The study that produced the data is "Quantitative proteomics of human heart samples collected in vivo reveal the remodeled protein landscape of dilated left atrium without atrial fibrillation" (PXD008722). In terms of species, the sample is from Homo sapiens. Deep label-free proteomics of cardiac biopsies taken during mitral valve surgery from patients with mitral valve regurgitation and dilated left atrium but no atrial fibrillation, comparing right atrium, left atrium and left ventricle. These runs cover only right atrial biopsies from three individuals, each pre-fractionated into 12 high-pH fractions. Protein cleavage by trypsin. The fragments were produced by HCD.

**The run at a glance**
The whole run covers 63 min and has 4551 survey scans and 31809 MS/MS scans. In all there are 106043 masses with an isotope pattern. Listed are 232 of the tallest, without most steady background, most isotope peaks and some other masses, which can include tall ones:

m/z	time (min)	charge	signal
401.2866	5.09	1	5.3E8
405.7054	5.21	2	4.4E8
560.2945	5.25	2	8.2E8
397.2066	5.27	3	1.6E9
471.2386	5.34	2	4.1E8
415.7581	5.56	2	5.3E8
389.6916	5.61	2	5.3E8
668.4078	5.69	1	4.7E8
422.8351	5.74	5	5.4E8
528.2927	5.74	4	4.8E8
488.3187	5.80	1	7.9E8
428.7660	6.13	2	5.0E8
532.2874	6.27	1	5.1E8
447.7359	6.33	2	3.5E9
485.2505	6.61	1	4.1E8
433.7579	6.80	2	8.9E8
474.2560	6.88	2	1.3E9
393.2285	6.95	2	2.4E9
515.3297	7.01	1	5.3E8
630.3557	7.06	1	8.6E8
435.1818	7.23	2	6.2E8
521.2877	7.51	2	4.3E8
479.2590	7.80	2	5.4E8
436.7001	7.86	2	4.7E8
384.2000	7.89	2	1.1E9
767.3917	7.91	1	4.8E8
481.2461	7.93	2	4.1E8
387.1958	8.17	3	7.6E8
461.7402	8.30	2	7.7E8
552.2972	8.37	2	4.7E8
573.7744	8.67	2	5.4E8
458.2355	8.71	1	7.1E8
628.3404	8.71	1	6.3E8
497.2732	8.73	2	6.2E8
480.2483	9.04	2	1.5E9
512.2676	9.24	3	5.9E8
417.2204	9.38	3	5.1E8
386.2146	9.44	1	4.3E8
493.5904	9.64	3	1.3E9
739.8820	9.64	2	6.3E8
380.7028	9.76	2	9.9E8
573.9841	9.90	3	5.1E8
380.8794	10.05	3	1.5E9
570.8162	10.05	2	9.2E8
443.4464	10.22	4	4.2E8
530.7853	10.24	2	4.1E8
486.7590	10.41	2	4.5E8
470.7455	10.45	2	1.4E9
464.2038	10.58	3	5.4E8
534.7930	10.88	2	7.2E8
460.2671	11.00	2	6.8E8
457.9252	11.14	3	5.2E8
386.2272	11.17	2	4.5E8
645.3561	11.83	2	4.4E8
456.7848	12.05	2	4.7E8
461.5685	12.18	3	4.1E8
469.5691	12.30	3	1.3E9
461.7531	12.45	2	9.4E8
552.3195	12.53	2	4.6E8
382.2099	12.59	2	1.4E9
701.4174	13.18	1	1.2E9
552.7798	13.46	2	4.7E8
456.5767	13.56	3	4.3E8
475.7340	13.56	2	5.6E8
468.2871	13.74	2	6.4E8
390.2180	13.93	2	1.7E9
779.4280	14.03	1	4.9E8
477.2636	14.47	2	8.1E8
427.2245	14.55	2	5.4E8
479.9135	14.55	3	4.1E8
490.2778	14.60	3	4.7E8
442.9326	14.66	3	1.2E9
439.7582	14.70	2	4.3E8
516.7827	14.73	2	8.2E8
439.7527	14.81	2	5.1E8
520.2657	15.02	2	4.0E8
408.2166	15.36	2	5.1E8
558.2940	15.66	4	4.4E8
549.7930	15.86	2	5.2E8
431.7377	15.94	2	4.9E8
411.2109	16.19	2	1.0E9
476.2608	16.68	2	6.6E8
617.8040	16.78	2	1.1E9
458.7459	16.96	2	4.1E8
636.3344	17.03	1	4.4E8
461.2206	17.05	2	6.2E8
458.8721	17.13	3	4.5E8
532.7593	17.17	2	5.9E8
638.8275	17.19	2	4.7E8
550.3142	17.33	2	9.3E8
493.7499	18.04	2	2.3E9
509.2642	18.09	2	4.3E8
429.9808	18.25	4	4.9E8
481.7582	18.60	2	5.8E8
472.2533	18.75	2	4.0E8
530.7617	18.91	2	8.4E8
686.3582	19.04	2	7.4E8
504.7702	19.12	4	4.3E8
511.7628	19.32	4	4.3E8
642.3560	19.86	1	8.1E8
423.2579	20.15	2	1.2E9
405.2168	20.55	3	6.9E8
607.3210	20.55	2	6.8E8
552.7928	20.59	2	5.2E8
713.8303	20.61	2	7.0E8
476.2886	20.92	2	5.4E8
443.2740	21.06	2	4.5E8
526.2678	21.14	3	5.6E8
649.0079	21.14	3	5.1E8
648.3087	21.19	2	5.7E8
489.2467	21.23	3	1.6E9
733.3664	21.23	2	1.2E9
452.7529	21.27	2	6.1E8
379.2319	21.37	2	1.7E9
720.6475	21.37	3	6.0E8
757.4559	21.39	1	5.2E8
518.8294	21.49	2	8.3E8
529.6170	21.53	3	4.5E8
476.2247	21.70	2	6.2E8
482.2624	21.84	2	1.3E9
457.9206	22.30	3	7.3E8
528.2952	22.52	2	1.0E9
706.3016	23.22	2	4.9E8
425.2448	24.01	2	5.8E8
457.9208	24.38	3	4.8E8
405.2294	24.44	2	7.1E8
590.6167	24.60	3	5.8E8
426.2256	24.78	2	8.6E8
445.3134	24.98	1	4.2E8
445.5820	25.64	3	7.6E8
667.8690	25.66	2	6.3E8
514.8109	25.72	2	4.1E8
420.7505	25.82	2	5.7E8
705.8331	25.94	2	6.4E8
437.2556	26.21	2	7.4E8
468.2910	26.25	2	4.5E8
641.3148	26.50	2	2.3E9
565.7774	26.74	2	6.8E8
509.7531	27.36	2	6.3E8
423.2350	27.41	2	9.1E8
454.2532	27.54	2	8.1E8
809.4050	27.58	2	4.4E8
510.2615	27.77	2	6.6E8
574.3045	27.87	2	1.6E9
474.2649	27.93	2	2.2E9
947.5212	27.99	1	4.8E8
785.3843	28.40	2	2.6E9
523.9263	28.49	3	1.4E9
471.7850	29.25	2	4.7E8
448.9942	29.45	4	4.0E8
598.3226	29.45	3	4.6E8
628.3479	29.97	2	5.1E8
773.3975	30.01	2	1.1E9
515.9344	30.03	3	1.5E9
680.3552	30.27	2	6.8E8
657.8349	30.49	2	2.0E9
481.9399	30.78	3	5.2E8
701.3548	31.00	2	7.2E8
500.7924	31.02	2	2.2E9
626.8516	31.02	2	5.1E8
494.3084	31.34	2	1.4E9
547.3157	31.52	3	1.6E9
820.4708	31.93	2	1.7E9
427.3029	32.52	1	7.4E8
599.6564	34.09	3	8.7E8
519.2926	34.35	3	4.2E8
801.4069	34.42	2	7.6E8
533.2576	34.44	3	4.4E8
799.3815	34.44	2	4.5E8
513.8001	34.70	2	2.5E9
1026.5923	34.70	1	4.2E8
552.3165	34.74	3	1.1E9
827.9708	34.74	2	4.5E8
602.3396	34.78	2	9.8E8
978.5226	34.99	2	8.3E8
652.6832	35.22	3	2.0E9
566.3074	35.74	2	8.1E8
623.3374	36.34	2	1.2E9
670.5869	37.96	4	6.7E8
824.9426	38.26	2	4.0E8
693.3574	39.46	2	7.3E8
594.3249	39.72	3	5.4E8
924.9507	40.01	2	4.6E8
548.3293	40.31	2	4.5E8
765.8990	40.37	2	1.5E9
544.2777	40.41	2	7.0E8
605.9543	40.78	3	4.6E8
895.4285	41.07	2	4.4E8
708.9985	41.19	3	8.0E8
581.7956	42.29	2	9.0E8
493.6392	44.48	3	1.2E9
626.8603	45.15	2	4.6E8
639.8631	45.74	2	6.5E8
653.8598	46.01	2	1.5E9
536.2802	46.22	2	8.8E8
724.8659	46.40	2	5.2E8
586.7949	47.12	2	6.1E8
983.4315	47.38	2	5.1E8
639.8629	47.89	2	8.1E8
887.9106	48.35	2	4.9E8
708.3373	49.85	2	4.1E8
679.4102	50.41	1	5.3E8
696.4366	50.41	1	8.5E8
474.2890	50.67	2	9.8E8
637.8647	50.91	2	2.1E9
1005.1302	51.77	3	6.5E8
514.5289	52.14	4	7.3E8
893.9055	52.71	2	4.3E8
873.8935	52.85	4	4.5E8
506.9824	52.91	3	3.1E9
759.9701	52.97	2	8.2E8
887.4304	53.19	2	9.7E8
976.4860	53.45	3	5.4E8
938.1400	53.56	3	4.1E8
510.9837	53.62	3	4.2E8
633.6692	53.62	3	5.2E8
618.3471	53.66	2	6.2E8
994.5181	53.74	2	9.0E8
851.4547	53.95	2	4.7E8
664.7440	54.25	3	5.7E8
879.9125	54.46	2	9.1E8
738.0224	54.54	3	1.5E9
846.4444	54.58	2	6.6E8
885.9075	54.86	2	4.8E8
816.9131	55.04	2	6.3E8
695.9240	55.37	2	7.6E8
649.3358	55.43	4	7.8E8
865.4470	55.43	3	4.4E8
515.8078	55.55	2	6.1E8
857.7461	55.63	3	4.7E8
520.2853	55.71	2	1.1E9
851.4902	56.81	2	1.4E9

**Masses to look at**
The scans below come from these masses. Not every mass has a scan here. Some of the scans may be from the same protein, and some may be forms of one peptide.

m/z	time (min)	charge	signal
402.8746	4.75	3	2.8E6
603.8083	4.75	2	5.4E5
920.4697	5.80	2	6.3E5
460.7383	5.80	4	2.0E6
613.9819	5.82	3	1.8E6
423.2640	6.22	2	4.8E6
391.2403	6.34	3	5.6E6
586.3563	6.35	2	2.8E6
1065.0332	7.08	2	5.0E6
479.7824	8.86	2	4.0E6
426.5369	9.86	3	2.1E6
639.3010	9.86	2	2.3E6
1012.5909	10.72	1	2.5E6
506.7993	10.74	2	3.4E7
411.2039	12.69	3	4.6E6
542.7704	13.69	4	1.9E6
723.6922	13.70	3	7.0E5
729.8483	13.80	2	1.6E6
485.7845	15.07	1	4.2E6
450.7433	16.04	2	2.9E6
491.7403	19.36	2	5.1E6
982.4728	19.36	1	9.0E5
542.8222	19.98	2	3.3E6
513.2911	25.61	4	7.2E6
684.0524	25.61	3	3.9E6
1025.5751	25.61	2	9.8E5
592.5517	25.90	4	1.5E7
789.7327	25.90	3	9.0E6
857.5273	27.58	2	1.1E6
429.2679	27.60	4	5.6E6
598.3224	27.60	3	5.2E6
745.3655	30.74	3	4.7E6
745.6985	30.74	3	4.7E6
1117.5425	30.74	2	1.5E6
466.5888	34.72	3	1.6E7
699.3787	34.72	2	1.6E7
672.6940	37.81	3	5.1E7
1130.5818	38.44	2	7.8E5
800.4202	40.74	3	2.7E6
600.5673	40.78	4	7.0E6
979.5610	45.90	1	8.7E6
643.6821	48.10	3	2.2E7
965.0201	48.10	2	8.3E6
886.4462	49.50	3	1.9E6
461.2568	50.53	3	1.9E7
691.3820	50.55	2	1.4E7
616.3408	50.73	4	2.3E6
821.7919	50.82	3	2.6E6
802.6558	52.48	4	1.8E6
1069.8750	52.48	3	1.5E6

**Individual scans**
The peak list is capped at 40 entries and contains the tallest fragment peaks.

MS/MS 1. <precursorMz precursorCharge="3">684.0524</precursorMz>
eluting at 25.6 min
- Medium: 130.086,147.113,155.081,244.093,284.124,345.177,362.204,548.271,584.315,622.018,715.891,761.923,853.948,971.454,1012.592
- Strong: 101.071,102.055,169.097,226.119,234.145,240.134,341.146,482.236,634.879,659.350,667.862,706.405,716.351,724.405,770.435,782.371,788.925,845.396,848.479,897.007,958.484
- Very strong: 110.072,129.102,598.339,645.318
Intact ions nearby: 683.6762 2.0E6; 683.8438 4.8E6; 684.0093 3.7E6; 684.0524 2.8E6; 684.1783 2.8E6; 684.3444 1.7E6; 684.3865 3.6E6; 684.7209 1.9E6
Top hit: VSAPGVQGDVKGPQVALKGSR
Conf.: strong
From: Neuroblast differentiation-associated protein AHNAK (AHNAK, Q09666)
What each peak is: {"y18^3": 598.339, "y18^2": 897.007, "b3-18": 240.134, "b2-18": 169.097, "y15^2": 770.435, "immonium Q": 101.071, "y14^2": 706.405, "y17^2": 848.479, "y10": 1012.592, "y19^3": 622.018, "y15-17^2": 761.923}

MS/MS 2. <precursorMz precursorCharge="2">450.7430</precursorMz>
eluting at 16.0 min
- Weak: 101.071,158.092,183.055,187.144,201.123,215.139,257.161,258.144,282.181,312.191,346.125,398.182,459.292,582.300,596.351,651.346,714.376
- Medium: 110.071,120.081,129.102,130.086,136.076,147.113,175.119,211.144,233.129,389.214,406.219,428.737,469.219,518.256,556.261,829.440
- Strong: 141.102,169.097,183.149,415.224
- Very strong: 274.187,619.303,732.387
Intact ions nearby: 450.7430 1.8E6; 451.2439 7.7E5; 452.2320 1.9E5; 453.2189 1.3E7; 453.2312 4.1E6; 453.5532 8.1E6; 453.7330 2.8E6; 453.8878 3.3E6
Top hit: APITEDVR
Conf.: very strong
From: Cardiomyopathy-associated protein 5 (CMYA5, Q8N3K9)
What each peak is: {"y5": 619.303, "y2": 274.187, "y6": 732.387, "internal PI-28": 183.149, "b2": 169.097, "a2": 141.102, "y7^2": 415.224, "y1": 175.119, "y7": 829.440, "internal PI": 211.144, "y4": 518.256, "internal PITED": 556.261, "y3": 389.214, "y7-18^2": 406.219, "y2-17": 257.161, "y6-18": 714.376, "internal PIT": 312.191, "internal IT": 215.139, "internal TED": 346.125, "b3": 282.181, "y1-17": 158.092, "internal IT-28": 187.144}

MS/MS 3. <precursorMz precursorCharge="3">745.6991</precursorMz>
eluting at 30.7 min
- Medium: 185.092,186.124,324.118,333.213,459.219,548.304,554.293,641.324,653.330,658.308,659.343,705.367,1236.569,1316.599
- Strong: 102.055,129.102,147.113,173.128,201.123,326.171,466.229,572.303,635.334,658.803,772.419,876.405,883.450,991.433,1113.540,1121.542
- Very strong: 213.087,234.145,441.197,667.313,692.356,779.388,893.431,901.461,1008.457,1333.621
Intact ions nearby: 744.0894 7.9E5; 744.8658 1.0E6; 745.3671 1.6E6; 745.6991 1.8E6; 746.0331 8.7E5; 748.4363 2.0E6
Top hit: GKDASISLEPDLDNSGSNTVSK with an M+1 precursor
Conf.: very strong
From: Cardiomyopathy-associated protein 5 (CMYA5, Q8N3K9)
What each peak is: {"y7": 692.356, "y13^2": 667.313, "b9": 901.461, "y10": 1008.457, "internal PD": 213.087, "y8": 779.388, "y9": 893.431, "internal PDLD": 441.197, "y2": 234.145, "y13": 1333.621, "y1-18": 129.102, "b6": 572.303, "internal SI": 201.123, "b8": 772.419, "y13-17^2": 658.803, "b11": 1113.540, "internal SI-28": 173.128, "y10-17": 991.433, "y11": 1121.542, "y1": 147.113, "b9-18": 883.450, "internal PDL": 326.171, "y6": 635.334, "immonium E": 102.055, "y9-17": 876.405, "y12": 1236.569, "y13-17": 1316.599, "y13-18^2": 658.308, "b7-18": 641.324, "y3": 333.213, "b2": 186.124, "b5": 459.219, "b6-18": 554.293, "y5": 548.304, "internal PD-28": 185.092}

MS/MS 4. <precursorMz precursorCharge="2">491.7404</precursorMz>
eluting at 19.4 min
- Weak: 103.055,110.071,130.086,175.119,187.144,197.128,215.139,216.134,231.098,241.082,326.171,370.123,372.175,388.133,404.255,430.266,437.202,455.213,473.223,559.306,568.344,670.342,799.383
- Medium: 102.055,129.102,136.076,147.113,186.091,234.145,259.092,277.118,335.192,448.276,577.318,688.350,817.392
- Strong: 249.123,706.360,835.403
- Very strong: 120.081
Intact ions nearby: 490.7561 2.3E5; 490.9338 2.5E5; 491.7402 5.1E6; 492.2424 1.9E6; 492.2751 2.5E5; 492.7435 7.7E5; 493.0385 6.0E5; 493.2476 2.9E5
Top hit: FEEELTSK
Conf.: very strong
From: Succinyl-CoA:glutarate CoA-transferase (SUGCT, Q9HAC7)
What each peak is: {"immonium F": 120.081, "a2": 249.123, "y6": 706.360, "y7": 835.403, "y3": 335.192, "y1-18": 129.102, "b2": 277.118, "y2": 234.145, "y6-18": 688.350, "y4": 448.276, "y5": 577.318, "y7-18": 817.392, "y1": 147.113, "immonium E": 102.055, "internal EE": 259.092, "y1-17": 130.086, "internal LT-28": 187.144, "internal EE-18": 241.082, "internal LT": 215.139, "internal EEE-18": 370.123, "internal EEE": 388.133, "y5-18": 559.306, "y2-18": 216.134, "internal LT-18": 197.128, "internal EEL": 372.175, "internal EE-28": 231.098, "y4-18": 430.266, "internal EELT": 473.223}

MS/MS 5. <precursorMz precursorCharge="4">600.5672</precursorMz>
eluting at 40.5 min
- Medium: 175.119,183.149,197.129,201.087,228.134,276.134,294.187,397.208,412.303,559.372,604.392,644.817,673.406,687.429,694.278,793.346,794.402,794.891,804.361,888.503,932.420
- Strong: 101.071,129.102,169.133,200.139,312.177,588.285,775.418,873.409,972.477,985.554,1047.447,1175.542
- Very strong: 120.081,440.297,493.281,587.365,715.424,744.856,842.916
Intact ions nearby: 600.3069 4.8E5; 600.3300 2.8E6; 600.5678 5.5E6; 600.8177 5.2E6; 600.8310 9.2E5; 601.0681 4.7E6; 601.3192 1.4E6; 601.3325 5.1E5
Top hit: RALVFQPVAELKDQTDFEHR
Conf.: very strong
From: ATP-dependent 6-phosphofructokinase, muscle type (PFKM, P08237)
What each peak is: {"b4": 440.297, "immonium F": 120.081, "b6": 715.424, "b5": 587.365, "y14^2": 842.916, "y12^2": 744.856, "y8": 1047.447, "internal PV-28": 169.133, "y4": 588.285, "immonium Q": 101.071, "y2": 312.177, "y9": 1175.542, "y7": 932.420, "a5": 559.372, "y10^2": 644.817, "a4": 412.303, "y1": 175.119, "a6": 687.429, "internal AE": 201.087, "internal PV": 197.129, "internal FQ": 276.134, "internal PVAE": 397.208, "y6": 804.361, "b5^2": 294.187}

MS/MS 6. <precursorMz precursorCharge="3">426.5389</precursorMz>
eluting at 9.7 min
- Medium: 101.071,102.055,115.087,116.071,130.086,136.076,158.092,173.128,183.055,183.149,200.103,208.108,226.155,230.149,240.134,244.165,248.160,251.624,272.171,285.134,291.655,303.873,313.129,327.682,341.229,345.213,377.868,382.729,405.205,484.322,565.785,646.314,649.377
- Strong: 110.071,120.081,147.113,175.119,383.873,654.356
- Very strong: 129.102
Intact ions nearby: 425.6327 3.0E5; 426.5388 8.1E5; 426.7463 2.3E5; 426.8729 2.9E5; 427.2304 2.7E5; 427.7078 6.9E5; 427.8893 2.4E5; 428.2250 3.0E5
Top hit: M(+15.99)PEM(+15.99)HFKTPK
Conf.: strong
From: Neuroblast differentiation-associated protein AHNAK (AHNAK, Q09666)
What each peak is: {"y1-18": 129.102, "immonium H": 110.071, "y1": 147.113, "immonium F": 120.081, "precursor-64^3": 405.205, "y2": 244.165, "y1-17": 130.086, "immonium E": 102.055, "y9^2": 565.785, "y3": 345.213, "y2-18": 226.155}

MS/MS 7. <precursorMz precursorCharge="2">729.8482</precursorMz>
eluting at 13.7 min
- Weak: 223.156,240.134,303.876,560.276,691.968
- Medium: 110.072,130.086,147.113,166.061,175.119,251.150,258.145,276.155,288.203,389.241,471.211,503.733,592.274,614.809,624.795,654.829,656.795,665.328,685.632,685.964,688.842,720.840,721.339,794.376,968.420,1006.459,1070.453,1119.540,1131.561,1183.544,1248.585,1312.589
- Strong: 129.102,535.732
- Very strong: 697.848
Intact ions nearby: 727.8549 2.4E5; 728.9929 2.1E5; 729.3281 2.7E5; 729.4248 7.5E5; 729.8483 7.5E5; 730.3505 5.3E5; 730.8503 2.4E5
Top hit: EREHLEM(+15.99)ELEK
Conf.: very strong
From: Kinectin (KTN1, Q86UP2)
What each peak is: {"precursor-64^2": 697.848, "b8^2": 535.732, "y1-18": 129.102, "y1": 147.113, "precursor-17^2": 721.339, "precursor-18^2": 720.840, "internal HL": 251.150, "b6": 794.376, "y2-18": 258.145, "immonium H": 110.072, "b5": 665.328, "y2": 276.155, "y1-17": 130.086, "b10-64": 1248.585, "b10^2": 656.795, "b9": 1183.544, "b8": 1070.453, "b9^2": 592.274, "b9-64": 1119.540, "b7^2": 471.211, "b8-64": 1006.459, "y3": 389.241, "b10": 1312.589, "internal HL-28": 223.156}

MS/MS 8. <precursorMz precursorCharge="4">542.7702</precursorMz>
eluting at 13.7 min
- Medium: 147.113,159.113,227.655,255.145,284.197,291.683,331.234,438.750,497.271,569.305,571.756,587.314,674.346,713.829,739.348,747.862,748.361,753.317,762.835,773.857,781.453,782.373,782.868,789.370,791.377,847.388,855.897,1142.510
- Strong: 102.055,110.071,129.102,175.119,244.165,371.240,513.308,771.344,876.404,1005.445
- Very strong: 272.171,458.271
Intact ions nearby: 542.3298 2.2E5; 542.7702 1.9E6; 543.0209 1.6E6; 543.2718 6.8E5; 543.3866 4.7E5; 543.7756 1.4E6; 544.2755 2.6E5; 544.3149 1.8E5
Top hit: KKEIQN(+0.98)GNLHESDSESVPR
Conf.: strong
From: Kinectin (KTN1, Q86UP2)
What each peak is: {"y4": 458.271, "y2": 272.171, "immonium E": 102.055, "b2^2": 129.102, "immonium H": 110.071, "y14^2": 771.344, "y8": 876.404, "y9": 1005.445, "y1": 175.119, "y3": 371.240, "y13^2": 713.829, "y6": 674.346, "y5": 587.314, "b14-17^2": 782.868, "y2-17": 255.145, "b14^2": 791.377, "b14-18^2": 782.373, "b13^2 iso1": 748.361, "y10^2": 571.756, "b13-17^2": 739.348, "y7": 789.370, "b13^2": 747.862, "y10": 1142.510, "y5-18": 569.305, "b15^2": 855.897, "y14-17^2": 762.835, "b15-17^2": 847.388}

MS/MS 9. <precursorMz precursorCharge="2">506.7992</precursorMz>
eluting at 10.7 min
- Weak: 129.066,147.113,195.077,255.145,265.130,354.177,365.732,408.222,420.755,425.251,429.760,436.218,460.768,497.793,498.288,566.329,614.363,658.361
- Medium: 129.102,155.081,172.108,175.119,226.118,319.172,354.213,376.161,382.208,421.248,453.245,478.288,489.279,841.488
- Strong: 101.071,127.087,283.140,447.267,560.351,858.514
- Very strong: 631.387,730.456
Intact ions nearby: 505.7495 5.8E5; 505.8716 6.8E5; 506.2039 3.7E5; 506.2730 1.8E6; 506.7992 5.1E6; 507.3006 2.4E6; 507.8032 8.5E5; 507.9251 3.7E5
Top hit: GPQVALKGSR
Conf.: very strong
From: Neuroblast differentiation-associated protein AHNAK (AHNAK, Q09666)
What each peak is: {"y6": 631.387, "y7": 730.456, "immonium Q": 101.071, "y8": 858.514, "y5": 560.351, "b3": 283.140, "a2": 127.087, "y4": 447.267, "y1": 175.119, "y3": 319.172, "b2": 155.081, "y9^2": 478.288, "y8-17^2": 421.248, "y8-17": 841.488, "a4": 354.213, "b4": 382.208, "internal PQ": 226.118, "b5": 453.245, "b3-18": 265.130, "precursor-18^2": 497.793, "a5": 425.251, "y7^2": 365.732, "y8-18^2": 420.755, "precursor-17^2": 498.288, "a3": 255.145, "b6": 566.329, "y8^2": 429.760, "b5-17": 436.218, "y6-17": 614.363}

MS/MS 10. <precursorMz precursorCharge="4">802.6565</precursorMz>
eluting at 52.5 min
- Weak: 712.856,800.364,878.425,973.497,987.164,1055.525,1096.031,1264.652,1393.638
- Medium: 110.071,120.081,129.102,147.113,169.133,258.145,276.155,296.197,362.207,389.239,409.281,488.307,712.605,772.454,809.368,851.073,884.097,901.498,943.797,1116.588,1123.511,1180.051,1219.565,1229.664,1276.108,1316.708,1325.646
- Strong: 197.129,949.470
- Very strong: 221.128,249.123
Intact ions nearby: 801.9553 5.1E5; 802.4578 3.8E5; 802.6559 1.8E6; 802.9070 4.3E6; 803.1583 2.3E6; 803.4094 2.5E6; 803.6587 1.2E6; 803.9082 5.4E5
Top hit: TFLPVVLSC(+57.02)HDEIENHSLSQEGNLVLEK
Conf.: very strong
From: Cardiomyopathy-associated protein 5 (CMYA5, Q8N3K9)
What each peak is: {"a2": 221.128, "b2": 249.123, "internal PV": 197.129, "y25^3": 949.470, "internal PV-28": 169.133, "internal PVV": 296.197, "y10": 1116.588, "y3": 389.239, "y21^2": 1219.565, "y12": 1316.708, "immonium H": 110.071, "y22^2": 1276.108, "y23^3": 884.097, "immonium F": 120.081, "y7": 772.454, "y1": 147.113, "y2": 276.155, "y1-18": 129.102, "y8": 901.498, "b3": 362.207, "y11": 1229.664, "internal LPVV": 409.281, "y4": 488.307, "y22^3": 851.073, "y23^2": 1325.646, "y2-18": 258.145, "y26^3": 987.164, "y19^2": 1096.031}

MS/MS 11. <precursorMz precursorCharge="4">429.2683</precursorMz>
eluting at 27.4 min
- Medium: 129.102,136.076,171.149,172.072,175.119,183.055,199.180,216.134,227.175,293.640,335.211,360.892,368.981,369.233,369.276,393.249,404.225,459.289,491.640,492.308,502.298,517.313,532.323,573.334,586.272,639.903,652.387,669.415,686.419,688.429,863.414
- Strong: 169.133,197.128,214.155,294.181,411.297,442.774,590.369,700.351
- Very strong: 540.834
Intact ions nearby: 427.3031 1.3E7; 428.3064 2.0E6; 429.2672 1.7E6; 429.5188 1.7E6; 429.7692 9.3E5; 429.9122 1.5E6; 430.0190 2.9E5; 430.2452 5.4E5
Top hit: QLPPVVPVSKPGALRR
Conf.: very strong
From: Telethonin (TCAP, O15273)
What each peak is: {"y10^2": 540.834, "internal PV": 197.128, "y8^2": 442.774, "internal PV-28": 169.133, "internal PPV": 294.181, "a2": 214.155, "y11^2": 590.369, "y6^2": 335.211, "y9^2": 492.308, "internal PPVV": 393.249, "y1": 175.119, "y6": 669.415, "y10^3": 360.892, "y13^2": 688.429, "y14^3": 491.640, "b5-18": 517.313, "internal SK": 216.134, "y12^2": 639.903, "y10-17^2": 532.323, "y14^4": 368.981, "y6-17": 652.387, "y13^3": 459.289, "y14^4 iso1": 369.233}

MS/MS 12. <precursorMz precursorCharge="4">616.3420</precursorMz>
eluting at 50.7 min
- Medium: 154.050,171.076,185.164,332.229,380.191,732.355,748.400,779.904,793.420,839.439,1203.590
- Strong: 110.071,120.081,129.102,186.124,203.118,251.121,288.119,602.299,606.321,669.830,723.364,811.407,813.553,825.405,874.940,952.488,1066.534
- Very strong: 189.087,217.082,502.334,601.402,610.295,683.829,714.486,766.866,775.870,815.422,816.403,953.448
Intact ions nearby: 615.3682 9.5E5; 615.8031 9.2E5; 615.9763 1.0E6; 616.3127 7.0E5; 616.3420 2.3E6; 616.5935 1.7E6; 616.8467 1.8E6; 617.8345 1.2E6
Top hit: TRTFYGLHQDFPSVVLVGLGKK
Conf.: strong
From: Cytosol aminopeptidase (LAP3, P28838)
What each peak is: {"b13-18^2": 766.866, "b11^2": 683.829, "y6": 601.402, "y5": 502.334, "b10^2": 610.295, "y7": 714.486, "b14-18^2": 816.403, "b13^2": 775.870, "b14^2": 825.405, "immonium F": 120.081, "y8": 813.553, "y1-18": 129.102, "internal GK": 186.124, "b15^2": 874.940, "immonium H": 110.071, "b7": 839.439, "y3": 332.229, "b12^2": 732.355}

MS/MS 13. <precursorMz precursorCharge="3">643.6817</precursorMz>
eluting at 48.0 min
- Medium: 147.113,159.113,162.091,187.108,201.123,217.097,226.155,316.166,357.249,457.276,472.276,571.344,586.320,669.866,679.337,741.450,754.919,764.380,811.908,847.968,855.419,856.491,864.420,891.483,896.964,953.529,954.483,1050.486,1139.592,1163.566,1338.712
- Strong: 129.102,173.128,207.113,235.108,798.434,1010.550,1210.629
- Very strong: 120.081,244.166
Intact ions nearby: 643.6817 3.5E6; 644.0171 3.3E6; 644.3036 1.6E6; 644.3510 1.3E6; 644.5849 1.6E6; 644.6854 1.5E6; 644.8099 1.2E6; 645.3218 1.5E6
Top hit: FSVSGLKAEGPDVAVDLPK
Conf.: very strong
From: Neuroblast differentiation-associated protein AHNAK (AHNAK, Q09666)
What each peak is: {"immonium F": 120.081, "y2": 244.166, "y1-18": 129.102, "a2": 207.113, "y16^2": 798.434, "b2": 235.108, "y12": 1210.629, "y10": 1010.550, "y17^2": 847.968, "y18^2": 891.483, "y3": 357.249, "b2-18": 217.097, "y11": 1139.592, "b3-18": 316.166, "y4": 472.276, "y13^2": 669.866, "y5": 571.344, "y7": 741.450, "y9": 953.529, "y15^2": 754.919, "internal SV": 187.108, "internal SV-28": 159.113, "y1": 147.113, "y2-18": 226.155}

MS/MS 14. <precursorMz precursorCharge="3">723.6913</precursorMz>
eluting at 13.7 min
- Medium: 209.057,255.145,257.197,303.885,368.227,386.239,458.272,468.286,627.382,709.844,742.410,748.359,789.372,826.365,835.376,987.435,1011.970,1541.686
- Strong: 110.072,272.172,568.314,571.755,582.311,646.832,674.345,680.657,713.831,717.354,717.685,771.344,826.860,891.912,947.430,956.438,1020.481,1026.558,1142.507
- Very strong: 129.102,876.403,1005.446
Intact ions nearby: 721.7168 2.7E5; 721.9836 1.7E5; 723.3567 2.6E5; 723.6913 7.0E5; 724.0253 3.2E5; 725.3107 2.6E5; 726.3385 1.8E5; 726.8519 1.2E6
Top hit: KKEIQN(+0.98)GNLHESDSESVPR with an M+1 precursor
Conf.: strong
From: Kinectin (KTN1, Q86UP2)
What each peak is: {"y9": 1005.446, "y8": 876.403, "b2^2": 129.102, "y14^2": 771.344, "y6": 674.345, "precursor-17^3": 717.685, "y17^2": 956.438, "y13^2": 713.831, "immonium H": 110.072, "y18^3": 680.657, "y15-17^2": 826.860, "y10": 1142.507, "precursor-18^3": 717.354, "y16^2": 891.912, "b10^2": 582.311, "y2": 272.172, "b9": 1026.558, "y10^2": 571.755, "y18^2": 1020.481, "b11^2": 646.832, "y17-18^2": 947.430, "y7": 789.372, "b2": 257.197, "b6": 742.410, "b3": 386.239, "y4": 458.272, "y2-17": 255.145, "y14": 1541.686, "y15^2": 835.376, "y15-18^2": 826.365, "b5": 627.382, "b3-18": 368.227, "y18-17^2": 1011.970, "y9-18": 987.435}

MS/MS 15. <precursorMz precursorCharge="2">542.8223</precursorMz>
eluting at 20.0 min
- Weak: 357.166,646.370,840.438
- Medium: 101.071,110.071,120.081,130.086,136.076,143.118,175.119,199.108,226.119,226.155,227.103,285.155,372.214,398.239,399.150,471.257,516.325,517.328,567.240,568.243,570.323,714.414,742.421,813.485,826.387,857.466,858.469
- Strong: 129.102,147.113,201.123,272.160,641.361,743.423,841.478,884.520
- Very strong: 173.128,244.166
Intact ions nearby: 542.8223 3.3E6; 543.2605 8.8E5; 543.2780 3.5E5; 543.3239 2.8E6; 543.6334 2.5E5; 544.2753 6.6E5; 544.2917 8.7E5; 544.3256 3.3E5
Top hit: SIAVNIKDPK
Conf.: very strong
From: Succinyl-CoA:glutarate CoA-transferase (SUGCT, Q9HAC7)
What each peak is: {"y2": 244.166, "a2": 173.128, "b8": 841.478, "y1-18": 129.102, "y8": 884.520, "b2": 201.123, "b3": 272.160, "y1": 147.113, "internal NIKD": 471.257, "y2-18": 226.155, "y6": 714.414, "internal AVN": 285.155, "y7": 813.485, "y1-17": 130.086, "y7-18^2": 398.239}

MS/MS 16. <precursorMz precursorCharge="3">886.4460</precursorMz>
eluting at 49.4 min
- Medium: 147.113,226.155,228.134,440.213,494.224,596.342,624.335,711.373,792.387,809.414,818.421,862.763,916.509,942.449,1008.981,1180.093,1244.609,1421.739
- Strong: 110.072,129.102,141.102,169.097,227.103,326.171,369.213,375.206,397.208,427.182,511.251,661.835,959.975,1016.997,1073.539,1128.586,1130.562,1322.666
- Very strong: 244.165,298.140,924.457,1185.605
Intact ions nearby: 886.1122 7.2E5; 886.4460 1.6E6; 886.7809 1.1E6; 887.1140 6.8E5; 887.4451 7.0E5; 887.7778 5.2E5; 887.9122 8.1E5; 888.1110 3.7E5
Top hit: APEVNLNAPDVDVHGPDWNLKMPK with an M+1 precursor
Conf.: very strong
From: Neuroblast differentiation-associated protein AHNAK (AHNAK, Q09666)
What each peak is: {"y2": 244.165, "b3": 298.140, "y16^2": 924.457, "y10": 1185.605, "y18^2": 1016.997, "b2": 169.097, "y1-18": 129.102, "a2": 141.102, "internal PE": 227.103, "y20^2": 1130.562, "y3": 375.206, "internal PEV": 326.171, "immonium H": 110.072, "y17^2": 959.975, "y9": 1128.586, "b5": 511.251, "a4": 369.213, "y11^2": 661.835, "b4": 397.208, "y11": 1322.666, "internal PDVD": 427.182, "y19^2": 1073.539, "y1": 147.113, "y2-18": 226.155, "y12^2": 711.373, "y21^2": 1180.093, "y7": 916.509, "y14^2": 818.421, "b8-17": 792.387, "internal PEVN": 440.213, "b6": 624.335, "internal NL": 228.134, "a6": 596.342, "b5-17": 494.224, "b8": 809.414, "y22^2": 1244.609, "y12": 1421.739}

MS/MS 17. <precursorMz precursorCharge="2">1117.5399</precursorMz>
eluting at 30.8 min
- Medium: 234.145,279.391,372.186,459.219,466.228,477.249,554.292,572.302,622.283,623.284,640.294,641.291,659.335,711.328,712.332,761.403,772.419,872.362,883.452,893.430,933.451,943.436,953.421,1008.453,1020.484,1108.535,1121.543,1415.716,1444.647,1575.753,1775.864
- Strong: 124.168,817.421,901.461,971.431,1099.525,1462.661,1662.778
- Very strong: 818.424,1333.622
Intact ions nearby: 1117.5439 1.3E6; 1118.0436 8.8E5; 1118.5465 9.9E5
Top hit: GKDASISLEPDLDNSGSNTVSK
Conf.: strong
From: Cardiomyopathy-associated protein 5 (CMYA5, Q8N3K9)
What each peak is: {"y13": 1333.622, "b9": 901.461, "y16": 1662.778, "y14": 1462.661, "b6": 572.302, "y9": 893.430, "y15": 1575.753, "y11": 1121.543, "b8": 772.419, "b9-18": 883.452, "precursor-18^2": 1108.535, "y14-18": 1444.647, "b5": 459.219, "y10": 1008.453, "b7": 659.335, "b6-18": 554.292, "y2": 234.145, "y17": 1775.864, "b4": 372.186}

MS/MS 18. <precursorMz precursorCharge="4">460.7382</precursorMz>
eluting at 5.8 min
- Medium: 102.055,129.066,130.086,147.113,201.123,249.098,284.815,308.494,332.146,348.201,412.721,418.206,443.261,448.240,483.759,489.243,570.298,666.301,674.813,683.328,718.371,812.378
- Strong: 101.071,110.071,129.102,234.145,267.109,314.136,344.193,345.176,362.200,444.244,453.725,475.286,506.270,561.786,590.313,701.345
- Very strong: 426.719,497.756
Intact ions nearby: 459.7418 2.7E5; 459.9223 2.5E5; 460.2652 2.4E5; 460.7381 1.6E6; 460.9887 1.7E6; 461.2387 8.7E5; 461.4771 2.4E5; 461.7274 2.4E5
Top hit: KRTAEHEAAQQDLQSK
Conf.: very strong
From: Kinectin (KTN1, Q86UP2)
What each peak is: {"b9^2": 497.756, "b7^2": 426.719, "y5": 590.313, "b10^2": 561.786, "y2": 234.145, "y3-17": 345.176, "y1-18": 129.102, "y3": 362.200, "immonium Q": 101.071, "y4": 475.286, "immonium H": 110.071, "b8-17^2": 453.725, "internal EH": 267.109, "y3-18": 344.193, "y6-17": 701.345, "y1": 147.113, "y6": 718.371, "b7-17^2": 418.206, "b12-17^2": 674.813, "b8^3": 308.494, "b9-17^2": 489.243, "b7^3": 284.815, "b12^2": 683.328, "internal EH-18": 249.098, "immonium E": 102.055, "y1-17": 130.086}

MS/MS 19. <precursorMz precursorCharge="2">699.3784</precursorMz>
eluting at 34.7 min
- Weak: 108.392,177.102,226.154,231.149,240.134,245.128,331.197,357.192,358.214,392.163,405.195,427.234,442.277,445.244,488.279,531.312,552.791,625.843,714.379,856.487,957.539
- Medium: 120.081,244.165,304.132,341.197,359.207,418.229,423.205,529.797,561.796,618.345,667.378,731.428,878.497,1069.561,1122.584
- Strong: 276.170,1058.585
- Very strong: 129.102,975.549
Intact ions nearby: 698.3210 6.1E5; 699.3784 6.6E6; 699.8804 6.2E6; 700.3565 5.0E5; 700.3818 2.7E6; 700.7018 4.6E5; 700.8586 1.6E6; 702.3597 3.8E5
Top hit: FKM(+15.99)PFLSISSPK
Conf.: very strong
From: Neuroblast differentiation-associated protein AHNAK (AHNAK, Q09666)
What each peak is: {"y9": 975.549, "y1-18": 129.102, "b2": 276.170, "y10-64": 1058.585, "b3-64": 359.207, "y10": 1122.584, "b3": 423.205, "y2": 244.165, "y6": 618.345, "y7": 731.428, "precursor-64^2": 667.378, "y4": 418.229, "y10-64^2": 529.797, "y8": 878.497, "y10^2": 561.796, "immonium F": 120.081, "y3": 331.197, "b3-18": 405.195, "y11^2": 625.843, "y5": 531.312, "y9-18": 957.539, "internal PFLS": 445.244, "y2-18": 226.154, "internal PFL": 358.214, "internal PF": 245.128, "y9^2": 488.279, "internal M(+15.99)PF": 392.163, "y10-18^2": 552.791}

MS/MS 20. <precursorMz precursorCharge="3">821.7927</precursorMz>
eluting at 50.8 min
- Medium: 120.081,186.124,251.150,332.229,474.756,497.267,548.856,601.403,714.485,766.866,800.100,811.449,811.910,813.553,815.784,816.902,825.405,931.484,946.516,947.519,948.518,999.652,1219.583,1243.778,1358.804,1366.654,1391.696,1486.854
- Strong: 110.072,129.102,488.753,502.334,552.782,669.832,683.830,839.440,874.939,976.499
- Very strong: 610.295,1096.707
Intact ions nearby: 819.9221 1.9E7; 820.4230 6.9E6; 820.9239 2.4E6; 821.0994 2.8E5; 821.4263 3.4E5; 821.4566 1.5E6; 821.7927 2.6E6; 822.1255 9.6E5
Top hit: TRTFYGLHQDFPSVVLVGLGKK with an M+1 precursor
Conf.: very strong
From: Cytosol aminopeptidase (LAP3, P28838)
What each peak is: {"b10^2": 610.295, "y11": 1096.707, "b7": 839.440, "b11^2": 683.830, "immonium H": 110.072, "b8": 976.499, "b9^2": 552.782, "y1-18": 129.102, "b8^2": 488.753, "y5": 502.334, "b15^2": 874.939, "precursor-17^3": 815.784, "internal LH": 251.150, "y13": 1358.804, "y12": 1243.778, "y8": 813.553, "a7": 811.449, "b14^2": 825.405, "internal GK": 186.124, "y7": 714.485, "y10": 999.652, "b10": 1219.583, "immonium F": 120.081, "y6": 601.403, "b16^2": 931.484, "b11": 1366.654, "y11^2": 548.856, "b13-18^2": 766.866, "y14": 1486.854, "y3": 332.229}

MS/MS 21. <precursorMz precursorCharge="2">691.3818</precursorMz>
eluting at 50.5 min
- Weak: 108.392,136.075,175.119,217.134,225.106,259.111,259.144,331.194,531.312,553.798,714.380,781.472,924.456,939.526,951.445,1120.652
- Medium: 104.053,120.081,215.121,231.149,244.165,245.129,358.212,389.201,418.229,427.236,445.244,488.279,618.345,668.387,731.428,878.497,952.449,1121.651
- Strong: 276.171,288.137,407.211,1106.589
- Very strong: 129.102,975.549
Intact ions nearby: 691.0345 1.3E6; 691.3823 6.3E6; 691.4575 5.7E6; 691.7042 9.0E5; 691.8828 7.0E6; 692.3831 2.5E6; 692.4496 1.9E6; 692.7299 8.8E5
Compared with scan 19, the neutral mass is about 15.99 Da lighter. The peaks in common include scan 19's y3, y4, y5, y6, y7, y8, y9 and y9^2. Shifted by that mass, divided by the ion's charge: that scan's b3 to 407.211, y10 to 1106.589, y10^2 to 553.798.
Top hit: FKMPFLSISSPK
Conf.: very strong
From: Neuroblast differentiation-associated protein AHNAK (AHNAK, Q09666)
What each peak is: {"y9": 975.549, "y1-18": 129.102, "b3": 407.211, "b2": 276.171, "y10": 1106.589, "y6": 618.345, "immonium F": 120.081, "y2": 244.165, "y9^2": 488.279, "y7": 731.428, "y4": 418.229, "b3-18": 389.201, "y8": 878.497, "internal PFL": 358.212, "internal PF": 245.129, "immonium M": 104.053, "internal PFLS": 445.244, "y5": 531.312, "internal PF-28": 217.134, "y3": 331.194, "b2-17": 259.144, "y10^2": 553.798}

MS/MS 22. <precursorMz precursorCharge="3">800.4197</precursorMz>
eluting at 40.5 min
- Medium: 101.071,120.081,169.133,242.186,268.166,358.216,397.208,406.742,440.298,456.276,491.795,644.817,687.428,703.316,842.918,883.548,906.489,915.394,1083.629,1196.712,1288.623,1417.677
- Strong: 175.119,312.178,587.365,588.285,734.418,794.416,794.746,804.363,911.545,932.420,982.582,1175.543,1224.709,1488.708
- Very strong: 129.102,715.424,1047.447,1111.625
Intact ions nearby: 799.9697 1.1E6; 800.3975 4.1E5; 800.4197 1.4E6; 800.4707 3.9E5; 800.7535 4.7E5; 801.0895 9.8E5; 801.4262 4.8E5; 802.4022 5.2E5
Same neutral mass as scan 5, at another charge and at about the same time. Shared peaks include scan 5's y2, y4, y6, y7, y8, y9, y10^2 and y14^2.
Top hit: RALVFQPVAELKDQTDFEHR
Conf.: very strong
From: ATP-dependent 6-phosphofructokinase, muscle type (PFKM, P08237)
What each peak is: {"b6": 715.424, "y8": 1047.447, "b10": 1111.625, "y9": 1175.543, "y4": 588.285, "y7": 932.420, "b11": 1224.709, "precursor-17^3": 794.746, "y2": 312.178, "y1": 175.119, "y6": 804.363, "y12": 1488.708, "b13^2": 734.418, "b9": 982.582, "b8": 911.545, "b5": 587.365, "precursor-18^3": 794.416, "b4": 440.298, "y10^2": 644.817, "b6^2": 358.216, "b8^2": 456.276, "b7^2": 406.742, "y10": 1288.623, "y5": 703.316, "y7-17": 915.394, "a10": 1083.629, "b16^2": 906.489, "y11": 1417.677, "immonium F": 120.081, "y14^2": 842.918, "a11": 1196.712, "internal PVAE": 397.208, "internal LK": 242.186, "internal PVA": 268.166, "b9^2": 491.795, "a8": 883.548, "immonium Q": 101.071, "a6": 687.428}

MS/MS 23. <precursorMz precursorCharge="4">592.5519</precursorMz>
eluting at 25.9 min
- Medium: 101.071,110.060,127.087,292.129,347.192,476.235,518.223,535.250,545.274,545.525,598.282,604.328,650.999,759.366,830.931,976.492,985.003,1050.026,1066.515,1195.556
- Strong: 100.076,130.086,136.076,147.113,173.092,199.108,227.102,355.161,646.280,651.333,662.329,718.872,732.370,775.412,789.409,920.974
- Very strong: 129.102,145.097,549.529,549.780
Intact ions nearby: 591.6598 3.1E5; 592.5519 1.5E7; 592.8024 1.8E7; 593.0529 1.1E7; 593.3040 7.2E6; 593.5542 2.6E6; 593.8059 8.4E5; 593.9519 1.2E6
Top hit: ATPEQYQILKENYGQKEAEK
Conf.: very strong
From: Farnesyl pyrophosphate synthase (FDPS, P14324)
What each peak is: {"y18^4 iso1": 549.780, "y18^4": 549.529, "a2": 145.097, "y1-18": 129.102, "b2": 173.092, "internal TP": 199.108, "internal PE": 227.102, "y18^3": 732.370, "internal PEQ": 355.161, "y12^2": 718.872, "y11^2": 662.329, "immonium Y": 136.076, "y7": 789.409, "y1": 147.113, "internal PEQYQ": 646.280, "y15^2": 920.974, "y13^2": 775.412, "y1-17": 130.086, "internal PEQYQI": 759.366, "internal QY": 292.129, "y10": 1195.556, "y5": 604.328, "y16^2": 985.003, "y16-17^2": 976.492, "y10^2": 598.282, "y4": 476.235, "immonium Q": 101.071, "y14-17^2": 830.931, "internal KENY": 535.250, "y3": 347.192, "y9": 1066.515, "internal PEQY": 518.223}

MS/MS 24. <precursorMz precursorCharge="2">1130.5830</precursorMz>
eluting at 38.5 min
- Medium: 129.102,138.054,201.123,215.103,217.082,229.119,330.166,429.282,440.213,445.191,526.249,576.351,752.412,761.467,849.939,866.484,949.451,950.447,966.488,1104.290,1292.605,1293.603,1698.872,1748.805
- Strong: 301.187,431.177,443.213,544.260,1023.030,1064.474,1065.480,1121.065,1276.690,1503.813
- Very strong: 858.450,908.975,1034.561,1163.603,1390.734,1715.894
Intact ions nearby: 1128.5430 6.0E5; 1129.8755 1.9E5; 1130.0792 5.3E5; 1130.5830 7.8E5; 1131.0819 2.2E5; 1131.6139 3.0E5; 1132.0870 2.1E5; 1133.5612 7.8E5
Top hit: VDIDTPDINIEGSEGKFKGPK with an M+1 precursor
Conf.: very strong
From: Neuroblast differentiation-associated protein AHNAK (AHNAK, Q09666)
What each peak is: {"y16^2": 858.450, "y16": 1715.894, "y13": 1390.734, "y11": 1163.603, "y17^2": 908.975, "y10": 1034.561, "y3": 301.187, "y12": 1276.690, "y19^2": 1023.030, "b5": 544.260, "b4": 443.213, "precursor-18^2": 1121.065, "y14": 1503.813, "b2": 215.103, "y5": 576.351, "y14^2": 752.412, "y7": 761.467, "y18^2": 966.488, "internal DI": 229.119, "internal PDIN": 440.213, "internal DT": 217.082, "y16-17^2": 849.939, "internal IDT": 330.166, "internal DIDT": 445.191, "y4": 429.282, "b5-18": 526.249, "internal DI-28": 201.123, "y16-17": 1698.872, "y1-18": 129.102}

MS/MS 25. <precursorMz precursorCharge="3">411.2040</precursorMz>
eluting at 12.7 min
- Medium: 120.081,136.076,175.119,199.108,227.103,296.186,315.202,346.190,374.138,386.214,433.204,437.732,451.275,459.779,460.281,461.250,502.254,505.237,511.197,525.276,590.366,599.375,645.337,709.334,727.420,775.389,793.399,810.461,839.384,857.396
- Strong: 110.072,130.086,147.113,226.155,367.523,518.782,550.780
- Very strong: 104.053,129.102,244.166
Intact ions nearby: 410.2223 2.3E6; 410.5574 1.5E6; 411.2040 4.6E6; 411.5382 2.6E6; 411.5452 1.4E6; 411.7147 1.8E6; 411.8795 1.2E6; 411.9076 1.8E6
Top hit: MPEM(+15.99)HFKAPK
Conf.: very strong
From: Neuroblast differentiation-associated protein AHNAK (AHNAK, Q09666)
What each peak is: {"y1-18": 129.102, "immonium M": 104.053, "y2": 244.166, "y9-64^2": 518.782, "y1": 147.113, "y9^2": 550.780, "y2-18": 226.155, "y9^3": 367.523, "y1-17": 130.086, "immonium H": 110.072, "internal PE": 227.103, "internal PE-28": 199.108, "y3": 315.202, "immonium F": 120.081, "y5": 590.366, "y6": 727.420, "y7^2": 437.732, "internal PEM(+15.99)H": 511.197, "y7-64": 810.461, "y8^2": 502.254, "internal PEM(+15.99)": 374.138}

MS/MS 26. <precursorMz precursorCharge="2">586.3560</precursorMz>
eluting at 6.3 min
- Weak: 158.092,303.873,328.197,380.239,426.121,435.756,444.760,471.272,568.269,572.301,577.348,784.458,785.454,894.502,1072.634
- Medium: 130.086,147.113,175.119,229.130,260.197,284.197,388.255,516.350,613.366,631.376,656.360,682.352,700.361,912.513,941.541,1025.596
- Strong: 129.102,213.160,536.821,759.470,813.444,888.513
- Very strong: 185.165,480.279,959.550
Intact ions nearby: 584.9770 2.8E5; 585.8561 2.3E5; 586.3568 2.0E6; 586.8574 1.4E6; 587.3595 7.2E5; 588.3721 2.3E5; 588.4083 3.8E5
Top hit: VIAEKDKQIK
Conf.: very strong
From: Kinectin (KTN1, Q86UP2)
What each peak is: {"y8": 959.550, "a2": 185.165, "y8^2": 480.279, "b2": 213.160, "y9^2": 536.821, "y1-18": 129.102, "y7": 888.513, "y6": 759.470, "y1": 147.113, "y5": 631.376, "y4": 516.350, "b9": 1025.596, "b3": 284.197, "y2": 260.197, "y1-17": 130.086, "y5-18": 613.366, "b6": 656.360, "b8": 912.513, "y3": 388.255, "y8-18": 941.541, "y7-18^2": 435.756, "y9": 1072.634, "precursor-18^2": 577.348, "y6^2": 380.239, "y7^2": 444.760, "b7": 784.458, "y8-18^2": 471.272, "b8-18": 894.502}

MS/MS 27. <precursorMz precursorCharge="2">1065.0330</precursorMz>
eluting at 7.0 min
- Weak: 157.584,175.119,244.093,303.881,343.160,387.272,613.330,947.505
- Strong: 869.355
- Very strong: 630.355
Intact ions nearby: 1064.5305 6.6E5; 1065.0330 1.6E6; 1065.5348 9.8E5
Top hit: none found

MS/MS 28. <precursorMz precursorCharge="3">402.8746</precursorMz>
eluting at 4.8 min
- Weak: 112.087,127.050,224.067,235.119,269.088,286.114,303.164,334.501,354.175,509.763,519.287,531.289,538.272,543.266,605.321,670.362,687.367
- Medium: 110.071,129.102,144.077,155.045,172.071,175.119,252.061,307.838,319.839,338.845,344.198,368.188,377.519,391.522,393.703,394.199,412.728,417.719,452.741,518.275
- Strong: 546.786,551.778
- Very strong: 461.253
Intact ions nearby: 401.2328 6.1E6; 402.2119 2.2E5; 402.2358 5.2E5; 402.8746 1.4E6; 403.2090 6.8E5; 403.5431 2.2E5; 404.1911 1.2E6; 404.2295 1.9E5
Top hit: NGNPHRENLR
Conf.: very strong
From: Angiogenin (ANG, P03950)
What each peak is: {"y7^2": 461.253, "y9^2": 546.786, "y6^2": 412.728, "y7^3": 307.838, "y1": 175.119, "y5^2": 344.198, "y8^2": 518.275, "y7-17^2": 452.741, "b2": 172.071, "b2-17": 155.045, "immonium H": 110.071, "a2": 144.077, "y5-17": 670.362, "immonium R-17": 112.087, "y4": 531.289, "y9-17^2": 538.272, "y8-17^2": 509.763, "b3-17": 269.088, "internal PH": 235.119, "b3": 286.114}

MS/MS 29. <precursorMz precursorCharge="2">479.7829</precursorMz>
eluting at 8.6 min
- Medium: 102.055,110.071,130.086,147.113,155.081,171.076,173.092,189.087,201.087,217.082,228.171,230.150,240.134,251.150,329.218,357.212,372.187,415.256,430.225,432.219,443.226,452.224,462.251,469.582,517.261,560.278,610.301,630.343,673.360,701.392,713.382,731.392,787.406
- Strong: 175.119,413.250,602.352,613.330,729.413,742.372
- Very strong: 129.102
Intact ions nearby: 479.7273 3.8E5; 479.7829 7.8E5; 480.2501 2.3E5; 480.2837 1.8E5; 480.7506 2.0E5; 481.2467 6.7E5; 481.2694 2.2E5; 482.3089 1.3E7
Top hit: VKEPLSSAK
Conf.: strong
From: Cardiomyopathy-associated protein 5 (CMYA5, Q8N3K9)
What each peak is: {"y1-18": 129.102, "y6": 602.352, "y7": 731.392, "y1": 147.113, "y7-18": 713.382, "immonium E": 102.055, "b3": 357.212, "y1-17": 130.086, "a3": 329.218, "b2": 228.171}
Likely co-fragmented peptide: ATNLQGEAR (2+, m/z 480.25): b2 173.092, y1 175.119, y4 432.219, y5 560.278, y6 673.360, y7 787.406

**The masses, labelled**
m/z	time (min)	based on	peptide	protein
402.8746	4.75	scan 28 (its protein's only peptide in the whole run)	NGNPHRENLR	ANG (rests on one peptide)
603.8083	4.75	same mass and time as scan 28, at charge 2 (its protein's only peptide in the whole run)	NGNPHRENLR	ANG (rests on one peptide)
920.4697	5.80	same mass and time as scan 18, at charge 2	KRTAEHEAAQQDLQSK	KTN1
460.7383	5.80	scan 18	KRTAEHEAAQQDLQSK	KTN1
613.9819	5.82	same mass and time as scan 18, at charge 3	KRTAEHEAAQQDLQSK	KTN1
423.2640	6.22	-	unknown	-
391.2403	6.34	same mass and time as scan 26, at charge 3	VIAEKDKQIK	KTN1
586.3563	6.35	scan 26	VIAEKDKQIK	KTN1
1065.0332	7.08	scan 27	unknown	-
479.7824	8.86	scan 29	VKEPLSSAK	CMYA5
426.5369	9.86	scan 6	M(+15.99)PEM(+15.99)HFKTPK	AHNAK
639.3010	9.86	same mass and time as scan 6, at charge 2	M(+15.99)PEM(+15.99)HFKTPK	AHNAK
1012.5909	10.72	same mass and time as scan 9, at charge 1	GPQVALKGSR	AHNAK
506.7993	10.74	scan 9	GPQVALKGSR	AHNAK
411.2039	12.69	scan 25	MPEM(+15.99)HFKAPK	AHNAK
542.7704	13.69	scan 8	KKEIQN(+0.98)GNLHESDSESVPR	KTN1
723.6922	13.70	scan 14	KKEIQN(+0.98)GNLHESDSESVPR with an M+1 precursor	KTN1
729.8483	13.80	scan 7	EREHLEM(+15.99)ELEK	KTN1
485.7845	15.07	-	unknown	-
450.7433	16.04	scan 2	APITEDVR	CMYA5
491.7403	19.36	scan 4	FEEELTSK	SUGCT
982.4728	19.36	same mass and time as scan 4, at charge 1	FEEELTSK	SUGCT
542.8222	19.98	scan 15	SIAVNIKDPK	SUGCT
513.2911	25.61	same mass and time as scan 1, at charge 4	VSAPGVQGDVKGPQVALKGSR	AHNAK
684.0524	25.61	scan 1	VSAPGVQGDVKGPQVALKGSR	AHNAK
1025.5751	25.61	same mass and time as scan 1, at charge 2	VSAPGVQGDVKGPQVALKGSR	AHNAK
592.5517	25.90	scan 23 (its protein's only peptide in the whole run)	ATPEQYQILKENYGQKEAEK	FDPS (rests on one peptide)
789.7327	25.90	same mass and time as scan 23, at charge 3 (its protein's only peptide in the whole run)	ATPEQYQILKENYGQKEAEK	FDPS (rests on one peptide)
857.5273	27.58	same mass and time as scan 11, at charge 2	QLPPVVPVSKPGALRR	TCAP
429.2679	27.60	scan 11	QLPPVVPVSKPGALRR	TCAP
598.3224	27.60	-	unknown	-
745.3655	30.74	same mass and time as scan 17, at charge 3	GKDASISLEPDLDNSGSNTVSK	CMYA5
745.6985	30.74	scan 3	GKDASISLEPDLDNSGSNTVSK with an M+1 precursor	CMYA5
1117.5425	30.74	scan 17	GKDASISLEPDLDNSGSNTVSK	CMYA5
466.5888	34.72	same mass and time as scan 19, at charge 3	FKM(+15.99)PFLSISSPK	AHNAK
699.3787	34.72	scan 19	FKM(+15.99)PFLSISSPK	AHNAK
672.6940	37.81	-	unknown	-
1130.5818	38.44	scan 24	VDIDTPDINIEGSEGKFKGPK with an M+1 precursor	AHNAK
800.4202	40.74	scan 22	RALVFQPVAELKDQTDFEHR	PFKM
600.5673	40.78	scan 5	RALVFQPVAELKDQTDFEHR	PFKM
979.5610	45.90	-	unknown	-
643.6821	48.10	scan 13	FSVSGLKAEGPDVAVDLPK	AHNAK
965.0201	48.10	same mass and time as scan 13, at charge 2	FSVSGLKAEGPDVAVDLPK	AHNAK
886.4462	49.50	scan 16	APEVNLNAPDVDVHGPDWNLKMPK with an M+1 precursor	AHNAK
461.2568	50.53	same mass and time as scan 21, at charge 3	FKMPFLSISSPK	AHNAK
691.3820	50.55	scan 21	FKMPFLSISSPK	AHNAK
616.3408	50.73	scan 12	TRTFYGLHQDFPSVVLVGLGKK	LAP3
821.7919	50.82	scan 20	TRTFYGLHQDFPSVVLVGLGKK with an M+1 precursor	LAP3
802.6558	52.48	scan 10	TFLPVVLSC(+57.02)HDEIENHSLSQEGNLVLEK	CMYA5
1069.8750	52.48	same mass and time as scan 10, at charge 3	TFLPVVLSC(+57.02)HDEIENHSLSQEGNLVLEK	CMYA5

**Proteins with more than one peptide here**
- Scans 1, 6, 9, 13, 16, 19, 21, 24 and 25: 8 peptides of Neuroblast differentiation-associated protein AHNAK (AHNAK, Q09666). These scans cover residues 520-540, 1185-1194, 1313-1322, 3403-3414, 3453-3476, 3482-3500 and 3712-3732 of its 5890 residues.
- Scans 2, 3, 10, 17 and 29: 4 peptides of Cardiomyopathy-associated protein 5 (CMYA5, Q8N3K9). These scans cover residues 262-283, 2722-2749, 2881-2889 and 3323-3330 of its 4069 residues.
- Scans 4 and 15: 2 peptides of Succinyl-CoA:glutarate CoA-transferase (SUGCT, Q9HAC7). These scans cover residues 105-114 and 330-337 of its 438 residues.
- Scans 7, 8, 14, 18 and 26: 4 peptides of Kinectin (KTN1, Q86UP2). These scans cover residues 64-82, 506-521, 608-617 and 1205-1215 of its 1357 residues.